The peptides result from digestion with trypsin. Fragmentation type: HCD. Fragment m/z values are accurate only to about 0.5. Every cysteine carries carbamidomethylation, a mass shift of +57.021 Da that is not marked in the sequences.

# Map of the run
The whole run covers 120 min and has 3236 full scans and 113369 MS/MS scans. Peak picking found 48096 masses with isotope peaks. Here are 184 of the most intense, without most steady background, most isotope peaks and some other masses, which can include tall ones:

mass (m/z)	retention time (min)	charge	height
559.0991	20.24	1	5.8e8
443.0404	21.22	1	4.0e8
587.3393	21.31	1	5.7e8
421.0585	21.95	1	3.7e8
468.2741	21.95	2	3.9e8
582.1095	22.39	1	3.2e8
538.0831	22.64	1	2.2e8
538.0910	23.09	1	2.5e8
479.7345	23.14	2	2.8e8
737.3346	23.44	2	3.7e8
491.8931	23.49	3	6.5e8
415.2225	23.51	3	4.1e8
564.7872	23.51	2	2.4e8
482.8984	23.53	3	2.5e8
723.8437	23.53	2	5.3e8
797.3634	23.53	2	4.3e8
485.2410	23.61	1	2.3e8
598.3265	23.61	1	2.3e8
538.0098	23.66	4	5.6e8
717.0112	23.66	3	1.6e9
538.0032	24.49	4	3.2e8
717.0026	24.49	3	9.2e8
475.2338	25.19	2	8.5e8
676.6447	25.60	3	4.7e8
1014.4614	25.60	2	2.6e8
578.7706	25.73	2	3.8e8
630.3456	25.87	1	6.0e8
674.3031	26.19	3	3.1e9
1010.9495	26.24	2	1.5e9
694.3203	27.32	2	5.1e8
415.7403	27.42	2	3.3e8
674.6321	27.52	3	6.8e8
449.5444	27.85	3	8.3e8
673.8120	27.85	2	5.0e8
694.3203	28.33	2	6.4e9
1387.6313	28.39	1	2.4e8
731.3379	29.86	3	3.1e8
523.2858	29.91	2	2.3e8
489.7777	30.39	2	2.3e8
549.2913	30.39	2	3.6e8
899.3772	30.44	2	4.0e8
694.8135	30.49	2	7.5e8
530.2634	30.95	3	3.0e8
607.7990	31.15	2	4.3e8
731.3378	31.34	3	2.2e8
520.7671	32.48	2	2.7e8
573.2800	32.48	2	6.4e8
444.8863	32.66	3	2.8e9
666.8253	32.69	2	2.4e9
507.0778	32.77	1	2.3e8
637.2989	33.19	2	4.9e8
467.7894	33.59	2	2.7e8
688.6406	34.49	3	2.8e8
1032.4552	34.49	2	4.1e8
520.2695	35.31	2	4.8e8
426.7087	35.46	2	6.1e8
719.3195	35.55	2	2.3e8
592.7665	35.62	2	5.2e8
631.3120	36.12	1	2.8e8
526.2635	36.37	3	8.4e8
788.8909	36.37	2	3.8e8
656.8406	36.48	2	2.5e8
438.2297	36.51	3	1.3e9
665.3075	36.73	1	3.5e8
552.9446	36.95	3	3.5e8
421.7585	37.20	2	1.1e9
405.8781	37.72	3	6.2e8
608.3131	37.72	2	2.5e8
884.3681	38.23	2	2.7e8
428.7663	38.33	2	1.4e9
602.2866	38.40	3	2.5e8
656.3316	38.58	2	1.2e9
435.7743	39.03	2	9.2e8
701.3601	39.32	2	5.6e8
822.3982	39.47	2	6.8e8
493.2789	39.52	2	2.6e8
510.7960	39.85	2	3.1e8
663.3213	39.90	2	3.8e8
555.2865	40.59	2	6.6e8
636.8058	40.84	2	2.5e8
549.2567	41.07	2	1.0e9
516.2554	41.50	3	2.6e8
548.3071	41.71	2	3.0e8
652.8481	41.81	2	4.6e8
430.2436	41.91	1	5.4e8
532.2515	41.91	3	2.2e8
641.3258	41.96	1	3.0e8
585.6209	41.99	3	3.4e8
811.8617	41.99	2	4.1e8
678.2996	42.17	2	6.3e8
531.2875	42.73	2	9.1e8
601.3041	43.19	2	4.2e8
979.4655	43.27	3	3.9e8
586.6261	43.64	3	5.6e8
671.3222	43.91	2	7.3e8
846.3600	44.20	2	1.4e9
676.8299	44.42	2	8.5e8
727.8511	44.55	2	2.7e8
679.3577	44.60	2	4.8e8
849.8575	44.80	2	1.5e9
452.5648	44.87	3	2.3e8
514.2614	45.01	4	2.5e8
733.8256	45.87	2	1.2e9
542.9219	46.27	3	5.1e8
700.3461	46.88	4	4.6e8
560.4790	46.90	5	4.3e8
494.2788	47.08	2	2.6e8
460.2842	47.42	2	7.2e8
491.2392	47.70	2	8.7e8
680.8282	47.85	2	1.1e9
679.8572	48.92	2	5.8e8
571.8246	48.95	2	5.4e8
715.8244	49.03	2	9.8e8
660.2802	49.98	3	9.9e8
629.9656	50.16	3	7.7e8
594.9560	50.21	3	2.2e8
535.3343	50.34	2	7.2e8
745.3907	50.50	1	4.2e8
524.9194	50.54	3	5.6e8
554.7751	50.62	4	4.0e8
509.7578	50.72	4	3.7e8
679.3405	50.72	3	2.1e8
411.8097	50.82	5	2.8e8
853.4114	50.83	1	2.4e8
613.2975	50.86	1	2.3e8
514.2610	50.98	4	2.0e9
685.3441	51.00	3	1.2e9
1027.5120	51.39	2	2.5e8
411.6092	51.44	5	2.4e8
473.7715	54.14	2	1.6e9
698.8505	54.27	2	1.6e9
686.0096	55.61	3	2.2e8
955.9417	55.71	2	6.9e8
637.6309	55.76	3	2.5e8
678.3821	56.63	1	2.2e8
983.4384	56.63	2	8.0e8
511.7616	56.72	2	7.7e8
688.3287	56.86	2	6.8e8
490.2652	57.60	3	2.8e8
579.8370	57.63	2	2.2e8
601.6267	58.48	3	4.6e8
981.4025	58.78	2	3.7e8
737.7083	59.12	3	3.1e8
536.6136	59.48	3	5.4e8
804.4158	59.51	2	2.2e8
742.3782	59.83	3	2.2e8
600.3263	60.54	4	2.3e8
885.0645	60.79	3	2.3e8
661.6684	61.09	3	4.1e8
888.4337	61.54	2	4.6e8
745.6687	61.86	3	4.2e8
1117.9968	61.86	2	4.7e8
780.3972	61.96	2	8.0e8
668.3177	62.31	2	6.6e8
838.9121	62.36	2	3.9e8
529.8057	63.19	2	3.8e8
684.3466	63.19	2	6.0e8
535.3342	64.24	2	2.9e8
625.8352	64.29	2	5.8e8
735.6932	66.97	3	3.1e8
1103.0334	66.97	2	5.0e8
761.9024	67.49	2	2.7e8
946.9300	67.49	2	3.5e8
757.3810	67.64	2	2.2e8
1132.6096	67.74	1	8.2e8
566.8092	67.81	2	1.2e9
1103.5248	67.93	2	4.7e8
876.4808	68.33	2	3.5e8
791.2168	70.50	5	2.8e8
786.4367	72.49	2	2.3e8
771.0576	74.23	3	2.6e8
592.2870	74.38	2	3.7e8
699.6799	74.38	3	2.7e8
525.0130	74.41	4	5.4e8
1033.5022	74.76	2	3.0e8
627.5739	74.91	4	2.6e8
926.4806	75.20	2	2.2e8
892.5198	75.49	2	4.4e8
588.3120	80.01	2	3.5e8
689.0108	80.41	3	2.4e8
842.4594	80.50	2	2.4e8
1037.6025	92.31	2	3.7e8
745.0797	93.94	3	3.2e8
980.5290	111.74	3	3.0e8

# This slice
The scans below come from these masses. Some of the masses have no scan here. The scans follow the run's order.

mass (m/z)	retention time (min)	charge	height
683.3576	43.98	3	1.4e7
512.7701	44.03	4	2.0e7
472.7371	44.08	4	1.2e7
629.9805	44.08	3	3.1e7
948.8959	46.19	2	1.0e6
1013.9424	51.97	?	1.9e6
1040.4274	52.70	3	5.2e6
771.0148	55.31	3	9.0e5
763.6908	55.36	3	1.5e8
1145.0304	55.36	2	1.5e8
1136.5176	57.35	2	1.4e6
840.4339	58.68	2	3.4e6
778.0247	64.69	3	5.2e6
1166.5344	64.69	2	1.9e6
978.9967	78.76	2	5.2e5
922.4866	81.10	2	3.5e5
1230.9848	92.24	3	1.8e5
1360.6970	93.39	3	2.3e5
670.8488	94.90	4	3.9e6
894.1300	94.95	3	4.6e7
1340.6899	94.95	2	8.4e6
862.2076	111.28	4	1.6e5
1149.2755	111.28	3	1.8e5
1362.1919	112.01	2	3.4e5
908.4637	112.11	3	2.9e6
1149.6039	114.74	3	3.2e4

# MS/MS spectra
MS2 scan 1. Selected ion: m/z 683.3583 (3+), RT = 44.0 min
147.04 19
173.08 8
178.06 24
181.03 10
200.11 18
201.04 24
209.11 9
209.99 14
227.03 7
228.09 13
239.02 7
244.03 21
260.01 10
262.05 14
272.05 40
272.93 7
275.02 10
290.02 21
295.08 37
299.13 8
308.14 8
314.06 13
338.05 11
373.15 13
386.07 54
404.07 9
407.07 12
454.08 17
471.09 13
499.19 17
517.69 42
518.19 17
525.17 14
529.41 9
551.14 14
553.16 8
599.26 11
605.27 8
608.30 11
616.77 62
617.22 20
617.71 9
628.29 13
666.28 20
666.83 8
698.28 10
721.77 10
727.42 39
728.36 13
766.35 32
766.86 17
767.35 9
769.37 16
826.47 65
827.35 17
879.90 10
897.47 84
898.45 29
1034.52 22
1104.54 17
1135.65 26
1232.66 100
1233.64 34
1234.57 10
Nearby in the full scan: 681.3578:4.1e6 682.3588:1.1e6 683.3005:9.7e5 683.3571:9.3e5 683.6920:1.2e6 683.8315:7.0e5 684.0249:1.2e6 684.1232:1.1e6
Peptide call: ECNLAEVPTHAVVVRPEK
Assignment confidence: high, 99%
Runners-up: none found
Interpreted peaks: y1 = 147.04, a2 = 262.05, b2-H2O = 272.05, b2 = 290.02, y3 = 373.15, b3-H2O = 386.07, b3 = 404.07, y9²⁺ = 517.69, y4 = 529.41, y11²⁺ = 616.77, y5 = 628.29, y12²⁺ = 666.28, y6 = 727.42, y6 13C = 728.36, y14²⁺ = 766.35, y7 = 826.47, y7 13C = 827.35, y16²⁺ = 879.90, y8 = 897.47, y8 13C = 898.45, y9 = 1034.52, y10 = 1135.65, y11 = 1232.66, y11 13C = 1233.64

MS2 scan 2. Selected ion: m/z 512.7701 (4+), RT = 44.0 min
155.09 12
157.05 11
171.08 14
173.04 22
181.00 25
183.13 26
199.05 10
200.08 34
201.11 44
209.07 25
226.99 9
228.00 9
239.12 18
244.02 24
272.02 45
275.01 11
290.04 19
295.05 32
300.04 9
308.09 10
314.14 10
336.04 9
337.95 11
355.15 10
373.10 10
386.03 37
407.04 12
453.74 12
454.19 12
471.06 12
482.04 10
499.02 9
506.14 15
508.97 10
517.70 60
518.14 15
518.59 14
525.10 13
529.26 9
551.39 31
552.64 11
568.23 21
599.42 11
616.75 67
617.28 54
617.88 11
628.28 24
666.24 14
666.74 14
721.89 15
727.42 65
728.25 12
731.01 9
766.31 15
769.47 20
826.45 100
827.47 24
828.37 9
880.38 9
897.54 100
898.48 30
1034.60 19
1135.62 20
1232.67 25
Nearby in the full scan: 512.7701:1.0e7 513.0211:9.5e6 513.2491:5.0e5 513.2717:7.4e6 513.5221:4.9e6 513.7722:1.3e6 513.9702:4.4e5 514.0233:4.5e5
The same neutral mass as scan 1, in a different charge state and at about the same time. Shared peaks include scan 1's y8, y9, y9²⁺, y10, y11, y11²⁺, y12²⁺ and y14²⁺.
Peptide call: ECNLAEVPTHAVVVRPEK
Assignment confidence: high, 99%
Runners-up: none found
Interpreted peaks: b2-H2O = 272.02, b2 = 290.04, y3-H2O = 355.15, y3 = 373.10, b3-H2O = 386.03, y9²⁺ = 517.70, y4 = 529.26, y10²⁺ = 568.23, y11²⁺ = 616.75, y5 = 628.28, y12²⁺ = 666.24, y13-H2O²⁺ = 721.89, y6 = 727.42, y6 13C = 728.25, y13²⁺ = 731.01, y14²⁺ = 766.31, y7 = 826.45, y7 13C = 827.47, y8 = 897.54, y8 13C = 898.48, y9 = 1034.60, y10 = 1135.62, y11 = 1232.67

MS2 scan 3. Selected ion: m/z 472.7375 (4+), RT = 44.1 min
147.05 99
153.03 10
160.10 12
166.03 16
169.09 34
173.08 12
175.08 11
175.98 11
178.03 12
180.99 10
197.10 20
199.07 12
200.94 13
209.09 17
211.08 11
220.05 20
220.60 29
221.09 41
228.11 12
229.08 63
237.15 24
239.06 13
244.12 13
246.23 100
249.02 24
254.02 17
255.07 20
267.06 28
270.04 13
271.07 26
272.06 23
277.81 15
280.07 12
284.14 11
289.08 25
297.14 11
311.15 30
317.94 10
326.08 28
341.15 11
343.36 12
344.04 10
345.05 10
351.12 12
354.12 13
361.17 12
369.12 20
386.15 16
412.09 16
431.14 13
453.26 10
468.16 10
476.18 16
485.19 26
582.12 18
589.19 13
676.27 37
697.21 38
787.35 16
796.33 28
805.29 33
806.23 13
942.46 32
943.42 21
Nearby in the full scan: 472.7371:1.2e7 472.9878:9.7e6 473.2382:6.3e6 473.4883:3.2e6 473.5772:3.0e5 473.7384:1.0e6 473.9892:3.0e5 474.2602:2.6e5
Peptide call: CKPVNTFVHESLDDVK
Assignment confidence: high, 99%
Runners-up: none found
Interpreted peaks: y1 = 147.05, y2-H2O = 228.11, y2-NH3 = 229.08, y2 = 246.23, b2-H2O = 271.07, b2 = 289.08, y3 = 361.17, b3-NH3 = 369.12, b3 = 386.15, y4 = 476.18, b4 = 485.19, y5 = 589.19, y6 = 676.27, y7-H2O = 787.35, y7 = 805.29, y7 13C = 806.23, y8 = 942.46, y8 13C = 943.42

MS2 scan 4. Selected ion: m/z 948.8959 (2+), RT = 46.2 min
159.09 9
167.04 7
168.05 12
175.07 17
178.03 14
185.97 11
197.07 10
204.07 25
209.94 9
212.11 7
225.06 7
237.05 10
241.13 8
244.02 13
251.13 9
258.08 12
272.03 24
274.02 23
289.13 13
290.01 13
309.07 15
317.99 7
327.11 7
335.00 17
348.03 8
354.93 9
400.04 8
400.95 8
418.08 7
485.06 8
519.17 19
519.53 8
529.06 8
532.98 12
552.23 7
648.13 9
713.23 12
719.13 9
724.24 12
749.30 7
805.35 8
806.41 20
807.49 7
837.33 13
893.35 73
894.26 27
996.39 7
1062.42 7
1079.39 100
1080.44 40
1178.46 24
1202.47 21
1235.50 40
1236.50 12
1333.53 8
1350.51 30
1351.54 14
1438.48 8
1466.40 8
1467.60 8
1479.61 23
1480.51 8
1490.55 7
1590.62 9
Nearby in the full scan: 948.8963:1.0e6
Peptide call: ECQEDGVWSGTEAICR
Assignment confidence: high, 99%
Runners-up: none found
Interpreted peaks: imm W = 159.09, y1 = 175.07, b2-H2O = 272.03, b2 = 290.01, y2-NH3 = 317.99, y2 = 335.00, b3-H2O = 400.04, b3 = 418.08, y4 = 519.17, b4-H2O = 529.06, y5 = 648.13, b6 = 719.13, y6 = 749.30, y7 = 806.41, y7 13C = 807.49, y8 = 893.35, y8 13C = 894.26, y9-NH3 = 1062.42, y9 = 1079.39, y9 13C = 1080.44, y10 = 1178.46, y11 = 1235.50, y11 13C = 1236.50, y12-NH3 = 1333.53, y12 = 1350.51, y12 13C = 1351.54, y13 = 1479.61, y13 13C = 1480.51, y14-NH3 = 1590.62

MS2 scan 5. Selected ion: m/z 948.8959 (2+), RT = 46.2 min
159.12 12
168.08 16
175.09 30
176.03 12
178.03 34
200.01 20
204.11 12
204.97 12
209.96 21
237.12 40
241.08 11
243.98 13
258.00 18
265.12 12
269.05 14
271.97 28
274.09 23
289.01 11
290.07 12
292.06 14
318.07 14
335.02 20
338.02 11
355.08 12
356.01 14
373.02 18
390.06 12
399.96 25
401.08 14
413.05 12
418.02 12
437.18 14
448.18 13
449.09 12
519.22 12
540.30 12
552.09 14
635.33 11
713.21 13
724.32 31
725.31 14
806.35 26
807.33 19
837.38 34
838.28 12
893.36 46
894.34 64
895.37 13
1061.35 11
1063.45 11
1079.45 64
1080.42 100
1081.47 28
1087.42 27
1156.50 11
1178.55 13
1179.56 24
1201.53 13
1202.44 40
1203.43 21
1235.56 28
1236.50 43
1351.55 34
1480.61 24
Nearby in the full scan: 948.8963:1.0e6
The same precursor as scan 4 and at about the same time. Shared peaks include scan 4's y1, y2, y4, y7, y8, y9, y10 and y11.
Peptide call: ECQEDGVWSGTEAICR
Assignment confidence: high, 99%
Runners-up: none found
Interpreted peaks: imm W = 159.12, y1 = 175.09, b2-H2O = 271.97, b2 = 290.07, y2-NH3 = 318.07, y2 = 335.02, a3 = 390.06, b3 = 418.02, y3 = 448.18, y4 = 519.22, y9²⁺ = 540.30, y7 = 806.35, y8 = 893.36, y9 = 1079.45, y10 = 1178.55, y11 = 1235.56

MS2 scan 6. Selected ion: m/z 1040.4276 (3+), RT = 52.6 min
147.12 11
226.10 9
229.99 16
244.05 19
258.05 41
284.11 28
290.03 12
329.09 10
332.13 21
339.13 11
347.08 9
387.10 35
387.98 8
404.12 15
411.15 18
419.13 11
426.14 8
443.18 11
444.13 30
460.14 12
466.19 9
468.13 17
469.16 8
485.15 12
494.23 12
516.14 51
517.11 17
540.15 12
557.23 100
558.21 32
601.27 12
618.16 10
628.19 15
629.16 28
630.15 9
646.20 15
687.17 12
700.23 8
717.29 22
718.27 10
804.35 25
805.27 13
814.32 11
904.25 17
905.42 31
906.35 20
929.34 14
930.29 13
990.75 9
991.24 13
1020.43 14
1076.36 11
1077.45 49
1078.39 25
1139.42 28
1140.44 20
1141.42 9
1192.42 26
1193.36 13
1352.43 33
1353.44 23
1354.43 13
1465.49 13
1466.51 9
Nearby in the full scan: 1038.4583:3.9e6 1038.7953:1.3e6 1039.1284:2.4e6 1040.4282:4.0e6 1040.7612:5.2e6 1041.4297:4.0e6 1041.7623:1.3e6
Peptide call: ELGGECPADPLPCEELCDGDTSCPQGQK
Assignment confidence: high, 99%
Runners-up: none found
Interpreted peaks: y1 = 147.12, y2-NH3 = 258.05, a4 = 329.09, y3 = 332.13, b4-H2O = 339.13, y4-NH3 = 443.18, y4 = 460.14, b5-H2O = 468.13, y5 = 557.23, y5 13C = 558.21, a6 = 618.16, b6-H2O = 628.19, b6 = 646.20, y6-NH3 = 700.23, y6 = 717.29, y6 13C = 718.27, y7 = 804.35, y7 13C = 805.27, b8 = 814.32, y8 = 905.42, y8 13C = 906.35, b9 = 929.34, y17²⁺ = 991.24, y9 = 1020.43, y10 = 1077.45, y10 13C = 1078.39, b11 = 1139.42, b11 13C = 1140.44, y11 = 1192.42, y11 13C = 1193.36, y12 = 1352.43, y12 13C = 1353.44, y13 = 1465.49, y13 13C = 1466.51

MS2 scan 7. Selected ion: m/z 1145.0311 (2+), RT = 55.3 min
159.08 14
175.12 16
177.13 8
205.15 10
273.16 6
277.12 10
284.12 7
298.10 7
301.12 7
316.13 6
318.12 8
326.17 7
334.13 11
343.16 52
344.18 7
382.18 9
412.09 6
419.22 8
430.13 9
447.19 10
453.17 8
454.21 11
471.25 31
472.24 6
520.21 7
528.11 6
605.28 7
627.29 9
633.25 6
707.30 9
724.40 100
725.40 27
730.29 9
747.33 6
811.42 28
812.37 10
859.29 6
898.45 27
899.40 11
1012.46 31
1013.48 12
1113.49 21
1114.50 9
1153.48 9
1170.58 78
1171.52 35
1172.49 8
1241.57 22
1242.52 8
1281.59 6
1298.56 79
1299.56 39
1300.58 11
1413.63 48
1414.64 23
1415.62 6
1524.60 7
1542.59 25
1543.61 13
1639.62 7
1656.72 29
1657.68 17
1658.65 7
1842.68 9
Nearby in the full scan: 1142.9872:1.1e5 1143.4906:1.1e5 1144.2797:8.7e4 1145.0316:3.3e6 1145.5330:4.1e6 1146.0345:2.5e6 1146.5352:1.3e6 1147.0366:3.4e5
Peptide call: IGFEWNEDGAGTNSSPGVQPAR
Assignment confidence: high, 99%
Runners-up: none found
Interpreted peaks: imm W = 159.08, y1 = 175.12, b3-NH3 = 301.12, b3 = 318.12, y3-NH3 = 326.17, y3 = 343.16, a4 = 419.22, b4-NH3 = 430.13, b4 = 447.19, y4-H2O = 453.17, y4-NH3 = 454.21, y4 = 471.25, y4 13C = 472.24, a5 = 605.28, y6 = 627.29, b5 = 633.25, y7-NH3 or y15²⁺ = 707.30, y7 = 724.40, y7 13C = 725.40, b6-NH3 = 730.29, b6 = 747.33, y8 = 811.42, y8 13C = 812.37, b7-NH3 = 859.29, y9 = 898.45, y9 13C = 899.40, y10 = 1012.46, y10 13C = 1013.48, y11 = 1113.49, y11 13C = 1114.50, y12-NH3 = 1153.48, y12 = 1170.58, y12 13C = 1171.52, y13 = 1241.57, y13 13C = 1242.52, y14-NH3 = 1281.59, y14 = 1298.56, y14 13C = 1299.56, y15 = 1413.63, y15 13C = 1414.64, y16-H2O = 1524.60, y16 = 1542.59, y16 13C = 1543.61, y17-NH3 = 1639.62, y17 = 1656.72, y17 13C = 1657.68, y18 = 1842.68

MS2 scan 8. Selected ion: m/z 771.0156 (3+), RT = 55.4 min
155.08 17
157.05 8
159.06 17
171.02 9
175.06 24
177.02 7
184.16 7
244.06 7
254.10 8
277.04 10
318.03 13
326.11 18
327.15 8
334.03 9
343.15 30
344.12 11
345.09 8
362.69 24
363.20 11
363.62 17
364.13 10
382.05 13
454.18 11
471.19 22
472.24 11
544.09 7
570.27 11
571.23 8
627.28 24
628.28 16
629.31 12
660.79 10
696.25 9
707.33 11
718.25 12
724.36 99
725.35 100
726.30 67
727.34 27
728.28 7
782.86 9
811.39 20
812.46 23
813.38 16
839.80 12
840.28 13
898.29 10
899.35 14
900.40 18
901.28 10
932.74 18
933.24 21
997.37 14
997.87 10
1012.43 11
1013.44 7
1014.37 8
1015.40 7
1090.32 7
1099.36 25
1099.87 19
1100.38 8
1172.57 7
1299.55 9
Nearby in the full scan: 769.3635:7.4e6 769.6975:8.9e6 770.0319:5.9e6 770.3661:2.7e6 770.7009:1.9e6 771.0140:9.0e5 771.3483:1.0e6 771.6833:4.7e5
Peptide call: no confident match

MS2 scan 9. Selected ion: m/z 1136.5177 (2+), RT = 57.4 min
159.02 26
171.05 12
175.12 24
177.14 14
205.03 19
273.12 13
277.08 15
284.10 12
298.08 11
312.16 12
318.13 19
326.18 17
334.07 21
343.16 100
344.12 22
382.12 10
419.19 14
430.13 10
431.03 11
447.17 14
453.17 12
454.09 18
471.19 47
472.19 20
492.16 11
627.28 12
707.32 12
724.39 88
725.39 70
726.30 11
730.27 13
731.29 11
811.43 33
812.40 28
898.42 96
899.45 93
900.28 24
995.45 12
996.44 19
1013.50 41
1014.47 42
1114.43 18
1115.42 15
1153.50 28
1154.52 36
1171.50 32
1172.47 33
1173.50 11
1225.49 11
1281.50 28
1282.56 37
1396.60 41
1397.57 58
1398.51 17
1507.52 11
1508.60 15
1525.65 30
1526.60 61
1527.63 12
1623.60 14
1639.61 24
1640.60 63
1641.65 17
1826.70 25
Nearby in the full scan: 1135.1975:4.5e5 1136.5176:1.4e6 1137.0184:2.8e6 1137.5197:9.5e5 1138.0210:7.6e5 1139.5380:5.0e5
Compared with scan 7, the neutral mass is about 17.03 Da lighter. Shared peaks include that scan's b4, y1, y3, y4, y6, y7, y8 and y9. Moved by the same mass: that scan's y10 to 995.45, y12 to 1153.50, y14 to 1281.50, y15 to 1396.60, y16 to 1525.65.
Peptide call: IGFEWNEDGAGTN[-17.0265]SSPGVQPAR
Assignment confidence: medium, 70%
Runners-up: none found
Interpreted peaks: imm W = 159.02, b2 = 171.05, y1 = 175.12, b3 = 318.13, y3-NH3 = 326.18, y3 = 343.16, a4 = 419.19, b4 = 447.17, y4-H2O = 453.17, y4 = 471.19, y4 13C = 472.19, y6 = 627.28, y7-NH3 = 707.32, y7 = 724.39, b6-NH3 = 730.27, y8 = 811.43, y9 = 898.42, y10 = 995.45, y12 = 1153.50, y14 = 1281.50, y15 = 1396.60, y16-NH3 = 1508.60, y16 = 1525.65, y17 = 1639.61

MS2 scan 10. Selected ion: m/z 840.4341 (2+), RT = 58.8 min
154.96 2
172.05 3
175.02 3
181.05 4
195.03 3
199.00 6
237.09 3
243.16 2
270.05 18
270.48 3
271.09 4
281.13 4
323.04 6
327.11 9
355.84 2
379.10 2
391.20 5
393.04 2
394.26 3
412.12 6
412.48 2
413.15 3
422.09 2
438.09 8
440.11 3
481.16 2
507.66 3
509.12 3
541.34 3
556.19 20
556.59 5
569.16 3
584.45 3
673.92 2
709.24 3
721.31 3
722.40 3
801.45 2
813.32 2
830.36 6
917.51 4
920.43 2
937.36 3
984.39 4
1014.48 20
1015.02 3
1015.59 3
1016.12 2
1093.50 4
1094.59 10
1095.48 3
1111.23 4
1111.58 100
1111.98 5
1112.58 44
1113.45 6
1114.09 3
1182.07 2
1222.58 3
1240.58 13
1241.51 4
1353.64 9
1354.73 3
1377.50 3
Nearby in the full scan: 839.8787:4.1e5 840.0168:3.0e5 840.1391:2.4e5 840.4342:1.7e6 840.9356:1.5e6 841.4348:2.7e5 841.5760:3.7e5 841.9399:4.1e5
Peptide call: GPGDLEPPSNLVLSER
Assignment confidence: high, 99%
Runners-up: none found
Interpreted peaks: b2 = 154.96, y1 = 175.02, b4 = 327.11, y3 = 391.20, a5 = 412.12, b5-H2O = 422.09, b5 = 440.11, y10²⁺ = 556.19, b6 = 569.16, y7-NH3 = 813.32, y7 = 830.36, y8 = 917.51, y9 = 1014.48, y10-H2O = 1093.50, y10-NH3 = 1094.59, y10-NH3 13C = 1095.48, y10 = 1111.58, y11-H2O = 1222.58, y11 = 1240.58, y11 13C = 1241.51, y12 = 1353.64, y12 13C = 1354.73

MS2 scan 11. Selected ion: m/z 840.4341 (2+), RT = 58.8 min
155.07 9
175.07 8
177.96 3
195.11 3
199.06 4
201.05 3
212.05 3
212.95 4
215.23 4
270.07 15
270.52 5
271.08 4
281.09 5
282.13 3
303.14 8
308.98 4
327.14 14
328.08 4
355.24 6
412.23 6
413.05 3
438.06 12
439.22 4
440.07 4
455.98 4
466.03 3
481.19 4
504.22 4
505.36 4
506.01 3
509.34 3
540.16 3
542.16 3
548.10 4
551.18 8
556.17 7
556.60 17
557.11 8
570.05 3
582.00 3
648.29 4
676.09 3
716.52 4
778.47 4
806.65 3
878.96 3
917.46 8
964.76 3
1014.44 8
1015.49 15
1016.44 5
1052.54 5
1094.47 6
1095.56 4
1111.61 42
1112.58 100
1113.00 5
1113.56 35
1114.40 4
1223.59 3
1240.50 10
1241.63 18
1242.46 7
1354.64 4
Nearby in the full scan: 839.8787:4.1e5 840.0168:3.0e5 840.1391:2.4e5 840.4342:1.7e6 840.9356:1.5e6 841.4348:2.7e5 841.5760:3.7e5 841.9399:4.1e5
Same precursor as scan 10 and at about the same time. The peaks in common include scan 10's b4, b5, y1, y8, y9, y10, y10²⁺ and y11.
Peptide call: GPGDLEPPSNLVLSER
Assignment confidence: high, 99%
Runners-up: none found
Interpreted peaks: b2 = 155.07, y1 = 175.07, b3 = 212.05, b4-H2O = 308.98, b4 = 327.14, a5 = 412.23, b5 = 440.07, y4 = 504.22, b6-H2O = 551.18, y10²⁺ = 556.60, b7-H2O = 648.29, y6 = 716.52, y8 = 917.46, y9 = 1014.44, y10-NH3 = 1094.47, y10-NH3 13C = 1095.56, y10 = 1111.61, y11-NH3 = 1223.59, y11 = 1240.50

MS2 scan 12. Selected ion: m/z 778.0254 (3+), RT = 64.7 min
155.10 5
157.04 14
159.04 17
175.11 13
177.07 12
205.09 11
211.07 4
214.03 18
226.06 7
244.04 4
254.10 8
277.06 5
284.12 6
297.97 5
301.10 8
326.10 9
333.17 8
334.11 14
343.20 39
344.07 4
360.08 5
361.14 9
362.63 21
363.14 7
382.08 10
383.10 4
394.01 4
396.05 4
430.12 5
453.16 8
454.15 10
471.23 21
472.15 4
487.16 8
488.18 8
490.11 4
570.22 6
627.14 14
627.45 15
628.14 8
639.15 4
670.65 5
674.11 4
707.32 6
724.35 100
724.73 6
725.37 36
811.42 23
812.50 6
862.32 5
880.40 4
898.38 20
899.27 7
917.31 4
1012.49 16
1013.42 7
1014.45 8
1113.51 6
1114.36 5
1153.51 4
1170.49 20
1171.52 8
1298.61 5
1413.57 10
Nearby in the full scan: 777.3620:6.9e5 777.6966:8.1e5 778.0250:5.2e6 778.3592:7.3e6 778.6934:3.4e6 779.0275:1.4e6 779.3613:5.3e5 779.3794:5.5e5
Against scan 7, this peptide measures about 43.01 Da heavier. The peaks in common include scan 7's y7, y8, y9, y10, y11, y12, y14 and y15. Shifted by that mass: that scan's b3 to 361.14, b4 to 490.11.
Peptide call: [+43.0058]-IGFEWNEDGAGTNSSPGVQPAR
Assignment confidence: fairly high, 85%
Runners-up: none found
Interpreted peaks: b1 = 157.04, imm W = 159.04, y1 = 175.11, b2 = 214.03, y3-NH3 = 326.10, a3 = 333.17, y3 = 343.20, b3 = 361.14, y7²⁺ = 362.63, y4-H2O = 453.16, y4-NH3 = 454.15, y4 = 471.23, b4 = 490.11, y5 = 570.22, y6 = 627.45, y7 = 724.35, y8 = 811.42, y8 13C = 812.50, y9-H2O = 880.40, y9 = 898.38, y9 13C = 899.27, y10 = 1012.49, y10 13C = 1013.42, y11 = 1113.51, y11 13C = 1114.36, y12-NH3 = 1153.51, y12 = 1170.49, y12 13C = 1171.52, y14 = 1298.61, y15 = 1413.57

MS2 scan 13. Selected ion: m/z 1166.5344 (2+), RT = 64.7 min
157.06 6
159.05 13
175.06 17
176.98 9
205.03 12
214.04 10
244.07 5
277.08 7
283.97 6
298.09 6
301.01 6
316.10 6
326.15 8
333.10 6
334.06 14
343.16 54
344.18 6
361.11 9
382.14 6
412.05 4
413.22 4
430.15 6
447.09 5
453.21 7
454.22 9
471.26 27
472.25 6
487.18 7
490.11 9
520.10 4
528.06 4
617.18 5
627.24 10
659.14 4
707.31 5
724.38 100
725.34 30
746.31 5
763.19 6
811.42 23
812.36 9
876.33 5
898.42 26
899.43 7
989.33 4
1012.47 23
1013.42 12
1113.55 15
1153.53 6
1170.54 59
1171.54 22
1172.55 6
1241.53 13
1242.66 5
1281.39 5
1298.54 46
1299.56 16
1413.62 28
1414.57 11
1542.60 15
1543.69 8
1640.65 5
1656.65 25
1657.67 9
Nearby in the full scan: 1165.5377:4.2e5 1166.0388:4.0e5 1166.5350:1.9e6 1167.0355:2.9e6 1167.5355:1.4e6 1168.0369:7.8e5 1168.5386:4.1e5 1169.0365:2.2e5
Same neutral mass as scan 12, at another charge and at about the same time. The peaks in common include that scan's y7, y8, y9, y10, y11, y12, y14 and y15.
Peptide call: [+43.0058]-IGFEWNEDGAGTNSSPGVQPAR
Assignment confidence: low, 60%
Runners-up: none found
Interpreted peaks: imm W = 159.05, y1 = 175.06, b2 = 214.04, y3-NH3 = 326.15, a3 = 333.10, y3 = 343.16, b3 = 361.11, y4-H2O = 453.21, y4-NH3 = 454.22, y4 = 471.26, b4 = 490.11, y6 = 627.24, y7 = 724.38, y7 13C = 725.34, y8 = 811.42, y8 13C = 812.36, y9 = 898.42, y9 13C = 899.43, y10 = 1012.47, y10 13C = 1013.42, y11 = 1113.55, y12-NH3 = 1153.53, y12 = 1170.54, y12 13C = 1171.54, y13 = 1241.53, y13 13C = 1242.66, y14 = 1298.54, y14 13C = 1299.56, y15 = 1413.62, y15 13C = 1414.57, y16 = 1542.60, y16 13C = 1543.69, y17 = 1656.65, y17 13C = 1657.67

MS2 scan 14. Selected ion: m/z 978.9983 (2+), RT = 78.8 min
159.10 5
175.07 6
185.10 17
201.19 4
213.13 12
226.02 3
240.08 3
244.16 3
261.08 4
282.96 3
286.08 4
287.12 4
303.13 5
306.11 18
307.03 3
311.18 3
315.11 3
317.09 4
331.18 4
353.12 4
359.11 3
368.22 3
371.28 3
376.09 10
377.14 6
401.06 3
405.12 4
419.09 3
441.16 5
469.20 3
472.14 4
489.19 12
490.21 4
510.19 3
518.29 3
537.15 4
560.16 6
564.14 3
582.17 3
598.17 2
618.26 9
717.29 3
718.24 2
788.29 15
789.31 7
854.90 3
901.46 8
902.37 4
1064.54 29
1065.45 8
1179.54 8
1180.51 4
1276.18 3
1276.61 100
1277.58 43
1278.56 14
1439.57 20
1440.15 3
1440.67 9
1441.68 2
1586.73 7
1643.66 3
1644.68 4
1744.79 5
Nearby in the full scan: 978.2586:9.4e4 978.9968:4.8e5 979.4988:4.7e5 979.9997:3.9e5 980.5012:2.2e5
Peptide call: LVTGFYPDYIAVEWQR
Assignment confidence: high, 99%
Runners-up: none found
Interpreted peaks: imm W = 159.10, y1 = 175.07, a2 = 185.10, b2 = 213.13, y2 = 303.13, b4-H2O = 353.12, b4 = 371.28, y3-NH3 = 472.14, y3 = 489.19, b5 = 518.29, y4 = 618.26, y5 = 717.29, y6 = 788.29, y6 13C = 789.31, y7 = 901.46, y7 13C = 902.37, y8 = 1064.54, y8 13C = 1065.45, y9 = 1179.54, y9 13C = 1180.51, y10 = 1276.61, y10 13C = 1277.58, y11 = 1439.57, y12 = 1586.73, y13 = 1643.66, y14 = 1744.79

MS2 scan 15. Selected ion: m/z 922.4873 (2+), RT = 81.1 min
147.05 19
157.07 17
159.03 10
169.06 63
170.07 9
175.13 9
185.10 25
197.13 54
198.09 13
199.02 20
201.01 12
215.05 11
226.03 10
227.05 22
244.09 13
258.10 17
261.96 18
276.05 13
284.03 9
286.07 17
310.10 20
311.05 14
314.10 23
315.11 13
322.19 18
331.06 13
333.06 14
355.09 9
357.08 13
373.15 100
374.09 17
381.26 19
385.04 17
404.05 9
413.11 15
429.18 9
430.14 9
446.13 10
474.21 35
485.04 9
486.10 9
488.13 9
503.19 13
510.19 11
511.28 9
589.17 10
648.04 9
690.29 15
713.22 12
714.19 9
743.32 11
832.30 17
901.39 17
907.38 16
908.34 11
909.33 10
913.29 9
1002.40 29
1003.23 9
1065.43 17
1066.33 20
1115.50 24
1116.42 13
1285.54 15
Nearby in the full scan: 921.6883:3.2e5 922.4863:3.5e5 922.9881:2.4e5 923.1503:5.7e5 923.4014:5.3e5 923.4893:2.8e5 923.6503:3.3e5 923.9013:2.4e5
Peptide call: ALLTCAVLGLCLADPEK
Assignment confidence: high, 99%
Runners-up: none found
Interpreted peaks: y1 = 147.05, a2 = 157.07, b2 = 185.10, y2-H2O = 258.10, y2 = 276.05, y3-H2O = 355.09, y3 = 373.15, y3 13C = 374.09, b4-H2O = 381.26, y4 = 488.13, y7 = 832.30, p-H2O²⁺ = 913.29, y9 = 1002.40, y9 13C = 1003.23, y10 = 1115.50, y10 13C = 1116.42, y12 = 1285.54

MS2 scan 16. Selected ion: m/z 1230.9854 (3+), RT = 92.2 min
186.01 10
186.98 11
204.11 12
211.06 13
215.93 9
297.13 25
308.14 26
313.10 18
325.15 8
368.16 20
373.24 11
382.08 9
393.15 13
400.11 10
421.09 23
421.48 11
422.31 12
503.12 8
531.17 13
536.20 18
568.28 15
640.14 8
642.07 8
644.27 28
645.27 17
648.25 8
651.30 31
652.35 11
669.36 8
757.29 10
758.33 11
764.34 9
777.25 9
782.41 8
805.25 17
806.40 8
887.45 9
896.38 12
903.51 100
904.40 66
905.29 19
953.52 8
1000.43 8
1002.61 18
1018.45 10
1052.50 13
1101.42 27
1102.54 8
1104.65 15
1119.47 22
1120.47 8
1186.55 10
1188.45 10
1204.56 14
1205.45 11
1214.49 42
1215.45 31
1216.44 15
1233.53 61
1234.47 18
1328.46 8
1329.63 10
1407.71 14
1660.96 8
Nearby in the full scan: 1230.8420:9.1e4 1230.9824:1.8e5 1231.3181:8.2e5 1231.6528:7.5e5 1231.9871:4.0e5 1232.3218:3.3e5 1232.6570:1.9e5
Peptide call: HYVSCSAVNTLPPIIFTINGVNYQVPAQAYILK
Assignment confidence: fairly high, 90%
Runners-up: none found
Interpreted peaks: y3 = 373.24, b3-H2O = 382.08, b3 = 400.11, y4 = 536.20, y14²⁺ = 782.41, b7 = 805.25, y16²⁺ = 896.38, y8 = 903.51, b9-H2O = 1000.43, y9 = 1002.61, b9 = 1018.45, b10-H2O = 1101.42, b10-H2O 13C = 1102.54, b10 = 1119.47, b10 13C = 1120.47, a11 = 1204.56, b11-H2O = 1214.49, b11-H2O 13C = 1215.45, y24-H2O²⁺ = 1328.46, b12 = 1329.63, y12 = 1407.71

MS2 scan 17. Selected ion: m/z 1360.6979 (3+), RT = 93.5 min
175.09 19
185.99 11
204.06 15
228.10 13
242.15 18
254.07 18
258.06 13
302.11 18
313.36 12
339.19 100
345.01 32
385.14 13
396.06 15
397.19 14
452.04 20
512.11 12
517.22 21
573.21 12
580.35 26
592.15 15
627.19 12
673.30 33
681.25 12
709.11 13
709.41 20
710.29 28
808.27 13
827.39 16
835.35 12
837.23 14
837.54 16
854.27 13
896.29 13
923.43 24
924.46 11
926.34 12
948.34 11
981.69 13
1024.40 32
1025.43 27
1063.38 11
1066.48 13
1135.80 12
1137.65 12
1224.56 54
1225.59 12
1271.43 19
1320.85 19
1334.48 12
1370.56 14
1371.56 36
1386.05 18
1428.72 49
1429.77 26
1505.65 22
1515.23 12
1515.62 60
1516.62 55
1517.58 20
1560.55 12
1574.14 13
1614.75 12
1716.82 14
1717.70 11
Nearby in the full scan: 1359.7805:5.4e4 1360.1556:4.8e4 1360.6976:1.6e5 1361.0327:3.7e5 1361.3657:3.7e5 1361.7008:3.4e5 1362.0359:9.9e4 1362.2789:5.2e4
Peptide call: [-17.0265]-QVQLQESGPSLVKPSQTLSLTCTVSGFSLTSYGVGWVR
Assignment confidence: fairly high, 90%
Runners-up: none found
Interpreted peaks: y1 = 175.09, b3 = 339.19, b4 = 452.04, y4 = 517.22, b5 = 580.35, y6 = 673.30, a6 = 681.25, b6 = 709.41, b8-H2O = 835.35, b17²⁺ = 896.29, y8 = 923.43, y8 13C = 924.46, y9 = 1024.40, y10 = 1137.65, y11 = 1224.56, y11 13C = 1225.59, y12 = 1371.56, y13 or b27²⁺ = 1428.72, y14 = 1515.62, y14 13C = 1516.62, y15 = 1614.75

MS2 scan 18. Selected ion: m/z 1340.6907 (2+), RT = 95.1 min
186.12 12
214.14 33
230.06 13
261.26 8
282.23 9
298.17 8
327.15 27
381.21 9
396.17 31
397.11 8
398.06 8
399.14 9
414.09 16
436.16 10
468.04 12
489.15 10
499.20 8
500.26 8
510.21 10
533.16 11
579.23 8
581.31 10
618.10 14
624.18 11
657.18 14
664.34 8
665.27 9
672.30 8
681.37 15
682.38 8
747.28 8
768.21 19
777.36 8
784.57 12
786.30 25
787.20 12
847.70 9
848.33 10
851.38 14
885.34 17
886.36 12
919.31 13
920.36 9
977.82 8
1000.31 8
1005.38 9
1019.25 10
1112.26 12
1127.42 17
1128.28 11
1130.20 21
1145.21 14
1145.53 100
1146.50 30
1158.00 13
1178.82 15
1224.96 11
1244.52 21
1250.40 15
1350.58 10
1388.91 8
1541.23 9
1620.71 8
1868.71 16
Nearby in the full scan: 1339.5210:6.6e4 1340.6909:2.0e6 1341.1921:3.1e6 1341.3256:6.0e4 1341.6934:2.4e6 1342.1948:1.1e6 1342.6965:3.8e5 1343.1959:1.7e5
Peptide call: NVLSIATITFTQFVPEATEEEVNK
Assignment confidence: high, 99%
Runners-up: none found
Interpreted peaks: a2 = 186.12, b2 = 214.14, y2 = 261.26, b3 = 327.15, b4-H2O = 396.17, b4 = 414.09, y4 = 489.15, a5 = 499.20, b5-NH3 = 510.21, b6-NH3 = 581.31, y5 = 618.10, b7-H2O = 681.37, y6 = 747.28, y7 = 848.33, a9 = 885.34, y8 = 919.31, y8 13C = 920.36, y10-H2O = 1127.42, y10-H2O 13C = 1128.28, y10 = 1145.53, y10 13C = 1146.50, y11 = 1244.52, y14 = 1620.71, y16 = 1868.71

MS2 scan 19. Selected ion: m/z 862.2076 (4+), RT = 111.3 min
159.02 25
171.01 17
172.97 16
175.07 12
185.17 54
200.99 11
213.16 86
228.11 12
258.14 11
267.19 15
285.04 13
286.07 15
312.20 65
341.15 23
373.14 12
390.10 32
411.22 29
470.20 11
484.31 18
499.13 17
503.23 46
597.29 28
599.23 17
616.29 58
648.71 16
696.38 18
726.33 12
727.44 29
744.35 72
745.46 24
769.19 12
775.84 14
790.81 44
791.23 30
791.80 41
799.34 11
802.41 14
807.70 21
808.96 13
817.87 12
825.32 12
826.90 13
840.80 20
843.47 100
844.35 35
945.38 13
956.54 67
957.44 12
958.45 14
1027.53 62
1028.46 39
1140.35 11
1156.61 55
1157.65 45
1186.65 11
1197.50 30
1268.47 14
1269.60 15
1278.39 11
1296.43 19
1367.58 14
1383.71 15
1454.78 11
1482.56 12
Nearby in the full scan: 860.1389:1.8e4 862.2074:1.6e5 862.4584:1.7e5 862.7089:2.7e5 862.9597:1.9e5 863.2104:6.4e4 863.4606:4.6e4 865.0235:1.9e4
Peptide call: VIVVWVGTNNHENTAEEVAGGIEAIVQLINTR
Assignment confidence: high, 99%
Runners-up: none found
Interpreted peaks: imm W = 159.02, y1 = 175.07, a2 = 185.17, b2 = 213.16, y2-H2O = 258.14, b3 = 312.20, y3-NH3 or y6²⁺ = 373.14, y3 = 390.10, b4 = 411.22, y4 = 503.23, b5 = 597.29, y5 = 616.29, b6 = 696.38, y6-H2O = 726.33, y6 = 744.35, y6 13C = 745.46, b15²⁺ = 817.87, y23³⁺ = 826.90, y7 = 843.47, y7 13C = 844.35, y8 = 956.54, y8 13C = 957.44, y9 = 1027.53, y9 13C = 1028.46, y10 = 1156.61, y10 13C = 1157.65, y11 = 1269.60, y24²⁺ = 1296.43, y13 = 1383.71, y14 = 1454.78

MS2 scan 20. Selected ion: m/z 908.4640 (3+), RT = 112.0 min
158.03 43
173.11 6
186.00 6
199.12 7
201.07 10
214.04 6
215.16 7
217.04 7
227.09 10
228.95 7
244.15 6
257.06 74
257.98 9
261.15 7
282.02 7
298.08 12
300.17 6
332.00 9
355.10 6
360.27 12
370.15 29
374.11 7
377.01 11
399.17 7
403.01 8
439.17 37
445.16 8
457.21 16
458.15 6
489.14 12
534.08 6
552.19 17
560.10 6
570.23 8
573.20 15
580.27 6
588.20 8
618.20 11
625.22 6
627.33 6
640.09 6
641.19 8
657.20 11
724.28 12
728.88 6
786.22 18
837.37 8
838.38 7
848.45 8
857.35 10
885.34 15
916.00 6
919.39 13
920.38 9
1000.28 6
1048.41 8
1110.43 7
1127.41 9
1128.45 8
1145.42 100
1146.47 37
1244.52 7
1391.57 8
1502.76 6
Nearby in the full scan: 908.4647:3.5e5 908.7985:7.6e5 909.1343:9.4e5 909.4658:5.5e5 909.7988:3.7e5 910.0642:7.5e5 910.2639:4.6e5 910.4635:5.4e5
Relative to scan 18, the neutral mass is about 43.00 Da heavier. The peaks in common include that scan's y2, y4, y5, y7, y8, y10 and y11. Moved by the same mass: scan 18's b2 to 257.06, b3 to 370.15, b4 to 457.21.
Peptide call: [+43.0058]-NVLSIATITFTQFVPEATEEEVNK
Assignment confidence: fairly high, 90%
Runners-up: none found
Interpreted peaks: b1 = 158.03, y2-NH3 = 244.15, b2 = 257.06, y2 = 261.15, y3 = 360.27, b3 = 370.15, y6²⁺ = 374.11, b4-H2O = 439.17, b4 = 457.21, b4 13C = 458.15, y4 = 489.14, b5-H2O or b10²⁺ = 552.19, b5 = 570.23, y10²⁺ = 573.20, y5 = 618.20, b6 = 641.19, b7-H2O = 724.28, b8-H2O = 837.37, y7 = 848.45, y8 = 919.39, y8 13C = 920.38, y9 = 1048.41, y10-H2O = 1127.41, y10 = 1145.42, y10 13C = 1146.47, y11 = 1244.52, y12 = 1391.57

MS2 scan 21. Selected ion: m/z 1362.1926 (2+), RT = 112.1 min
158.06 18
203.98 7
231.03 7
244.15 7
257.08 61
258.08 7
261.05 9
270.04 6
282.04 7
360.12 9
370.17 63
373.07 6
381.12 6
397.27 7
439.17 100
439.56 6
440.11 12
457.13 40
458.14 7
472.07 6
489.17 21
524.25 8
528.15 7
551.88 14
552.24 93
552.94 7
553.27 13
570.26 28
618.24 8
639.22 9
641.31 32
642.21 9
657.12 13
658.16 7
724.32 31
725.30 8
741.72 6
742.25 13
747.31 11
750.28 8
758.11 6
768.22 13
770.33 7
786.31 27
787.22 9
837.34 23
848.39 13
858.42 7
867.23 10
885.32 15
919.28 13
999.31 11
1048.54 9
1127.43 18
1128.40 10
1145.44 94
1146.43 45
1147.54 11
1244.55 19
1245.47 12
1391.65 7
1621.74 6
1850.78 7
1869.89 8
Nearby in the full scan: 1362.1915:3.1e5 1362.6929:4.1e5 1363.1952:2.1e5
The same neutral mass as scan 20, at another charge and at about the same time. The peaks in common include scan 20's y4, y5, y7, y8, y9, y10, y11 and y12.
Peptide call: [+43.0058]-NVLSIATITFTQFVPEATEEEVNK
Assignment confidence: fairly high, 90%
Runners-up: none found
Interpreted peaks: b1 = 158.06, y2-NH3 = 244.15, b2 = 257.08, y2 = 261.05, y3 = 360.12, b3 = 370.17, b4-H2O = 439.17, b4 = 457.13, b4 13C = 458.14, y4-NH3 = 472.07, y4 = 489.17, b5-H2O = 552.24, b5 = 570.26, y5 = 618.24, b6 = 641.31, b6 13C = 642.21, b7-H2O = 724.32, b7 = 742.25, y6 = 747.31, b8-H2O = 837.34, y7 = 848.39, y8 = 919.28, y9 = 1048.54, y10-H2O = 1127.43, y10-H2O 13C = 1128.40, y10 = 1145.44, y10 13C = 1146.43, y11 = 1244.55, y11 13C = 1245.47, y12 = 1391.65, y16-H2O = 1850.78

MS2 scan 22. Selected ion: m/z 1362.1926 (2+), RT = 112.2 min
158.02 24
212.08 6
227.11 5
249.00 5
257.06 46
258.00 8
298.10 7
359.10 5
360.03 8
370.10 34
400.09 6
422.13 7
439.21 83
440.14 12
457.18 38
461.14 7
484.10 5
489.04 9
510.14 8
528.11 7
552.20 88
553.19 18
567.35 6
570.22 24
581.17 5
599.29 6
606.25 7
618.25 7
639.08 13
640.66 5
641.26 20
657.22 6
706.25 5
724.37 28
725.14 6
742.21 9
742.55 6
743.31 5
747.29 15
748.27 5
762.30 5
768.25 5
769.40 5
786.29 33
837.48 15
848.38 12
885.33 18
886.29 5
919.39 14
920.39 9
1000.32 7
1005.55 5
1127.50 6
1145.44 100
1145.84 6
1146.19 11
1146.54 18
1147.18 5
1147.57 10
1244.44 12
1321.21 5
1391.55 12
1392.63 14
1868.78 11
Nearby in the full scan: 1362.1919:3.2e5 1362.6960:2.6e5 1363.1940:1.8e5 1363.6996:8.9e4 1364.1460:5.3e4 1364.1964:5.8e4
Same precursor as scan 21 and at about the same time. The peaks in common include scan 21's y4, y5, y6, y7, y8, y10, y11 and y12.
Peptide call: [+43.0058]-NVLSIATITFTQFVPEATEEEVNK
Assignment confidence: fairly high, 90%
Runners-up: none found
Interpreted peaks: b1 = 158.02, b2 = 257.06, y3 = 360.03, b3 = 370.10, b4-H2O = 439.21, b4 = 457.18, y4 = 489.04, b5-H2O = 552.20, b5 = 570.22, y5 = 618.25, b6 = 641.26, b7-H2O = 724.37, b7 = 742.21, y6 = 747.29, y6 13C = 748.27, b8-H2O = 837.48, y7 = 848.38, y8 = 919.39, y8 13C = 920.39, y10-H2O = 1127.50, y10 = 1145.44, y11 = 1244.44, y12 = 1391.55, y16 = 1868.78

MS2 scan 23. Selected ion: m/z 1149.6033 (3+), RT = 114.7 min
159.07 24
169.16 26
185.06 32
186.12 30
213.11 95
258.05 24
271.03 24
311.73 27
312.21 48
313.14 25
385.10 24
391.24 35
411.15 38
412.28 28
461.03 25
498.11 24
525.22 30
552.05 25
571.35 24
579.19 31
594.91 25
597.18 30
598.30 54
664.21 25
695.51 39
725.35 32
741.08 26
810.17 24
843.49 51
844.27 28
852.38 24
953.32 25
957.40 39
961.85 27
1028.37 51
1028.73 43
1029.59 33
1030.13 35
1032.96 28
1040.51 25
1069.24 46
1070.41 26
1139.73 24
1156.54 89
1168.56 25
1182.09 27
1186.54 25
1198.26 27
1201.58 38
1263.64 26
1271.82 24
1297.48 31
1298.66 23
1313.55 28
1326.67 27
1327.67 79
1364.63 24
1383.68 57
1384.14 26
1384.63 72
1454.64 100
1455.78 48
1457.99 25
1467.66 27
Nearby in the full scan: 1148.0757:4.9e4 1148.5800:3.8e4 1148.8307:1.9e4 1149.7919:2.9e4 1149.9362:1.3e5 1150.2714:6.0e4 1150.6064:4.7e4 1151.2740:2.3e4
Compared with scan 19, this peptide measures about 0.99 Da heavier. The peaks in common include that scan's b2, b3, b4 and b5.
Peptide call: VIVVWVGTNNHENTAEEVAGGIEAIVQLIN[+0.9840]TR
Assignment confidence: low, 60%
Runners-up: VIVVWVGTNNHENTAEEVAGGIEAIVQ[+0.9840]LINTR (very low, 10%)
Too few site-determining ions to place the modification firmly.
Interpreted peaks (best match): imm W = 159.07, a2 = 185.06, b2 = 213.11, y2-H2O = 258.05, b3 = 312.21, y3 = 391.24, b4 = 411.15, y10²⁺ or b5-H2O = 579.19, b5 = 597.18, y8 = 957.40, y9 = 1028.37, y24²⁺ = 1297.48, y12 = 1327.67, y13 = 1384.63

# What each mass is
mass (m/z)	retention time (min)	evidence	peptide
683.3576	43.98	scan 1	ECNLAEVPTHAVVVRPEK
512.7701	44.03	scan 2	ECNLAEVPTHAVVVRPEK
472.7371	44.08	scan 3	CKPVNTFVHESLDDVK
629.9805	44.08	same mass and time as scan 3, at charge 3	CKPVNTFVHESLDDVK
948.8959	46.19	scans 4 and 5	ECQEDGVWSGTEAICR
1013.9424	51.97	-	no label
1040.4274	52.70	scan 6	ELGGECPADPLPCEELCDGDTSCPQGQK
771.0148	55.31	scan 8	no label
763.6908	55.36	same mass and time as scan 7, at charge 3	IGFEWNEDGAGTNSSPGVQPAR
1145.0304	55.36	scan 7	IGFEWNEDGAGTNSSPGVQPAR
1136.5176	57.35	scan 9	IGFEWNEDGAGTN[-17.0265]SSPGVQPAR (uncertain)
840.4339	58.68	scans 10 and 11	GPGDLEPPSNLVLSER
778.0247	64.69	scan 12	[+43.0058]-IGFEWNEDGAGTNSSPGVQPAR
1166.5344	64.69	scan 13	[+43.0058]-IGFEWNEDGAGTNSSPGVQPAR (uncertain)
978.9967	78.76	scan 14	LVTGFYPDYIAVEWQR
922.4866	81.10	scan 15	ALLTCAVLGLCLADPEK
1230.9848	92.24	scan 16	HYVSCSAVNTLPPIIFTINGVNYQVPAQAYILK
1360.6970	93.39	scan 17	[-17.0265]-QVQLQESGPSLVKPSQTLSLTCTVSGFSLTSYGVGWVR
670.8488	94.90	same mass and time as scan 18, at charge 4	NVLSIATITFTQFVPEATEEEVNK
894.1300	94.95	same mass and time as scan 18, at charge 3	NVLSIATITFTQFVPEATEEEVNK
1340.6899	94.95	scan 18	NVLSIATITFTQFVPEATEEEVNK
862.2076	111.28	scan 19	VIVVWVGTNNHENTAEEVAGGIEAIVQLINTR
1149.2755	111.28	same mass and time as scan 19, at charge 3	VIVVWVGTNNHENTAEEVAGGIEAIVQLINTR
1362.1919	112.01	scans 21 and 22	[+43.0058]-NVLSIATITFTQFVPEATEEEVNK
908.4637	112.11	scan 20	[+43.0058]-NVLSIATITFTQFVPEATEEEVNK
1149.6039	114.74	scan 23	VIVVWVGTNNHENTAEEVAGGIEAIVQLIN[+0.9840]TR (uncertain)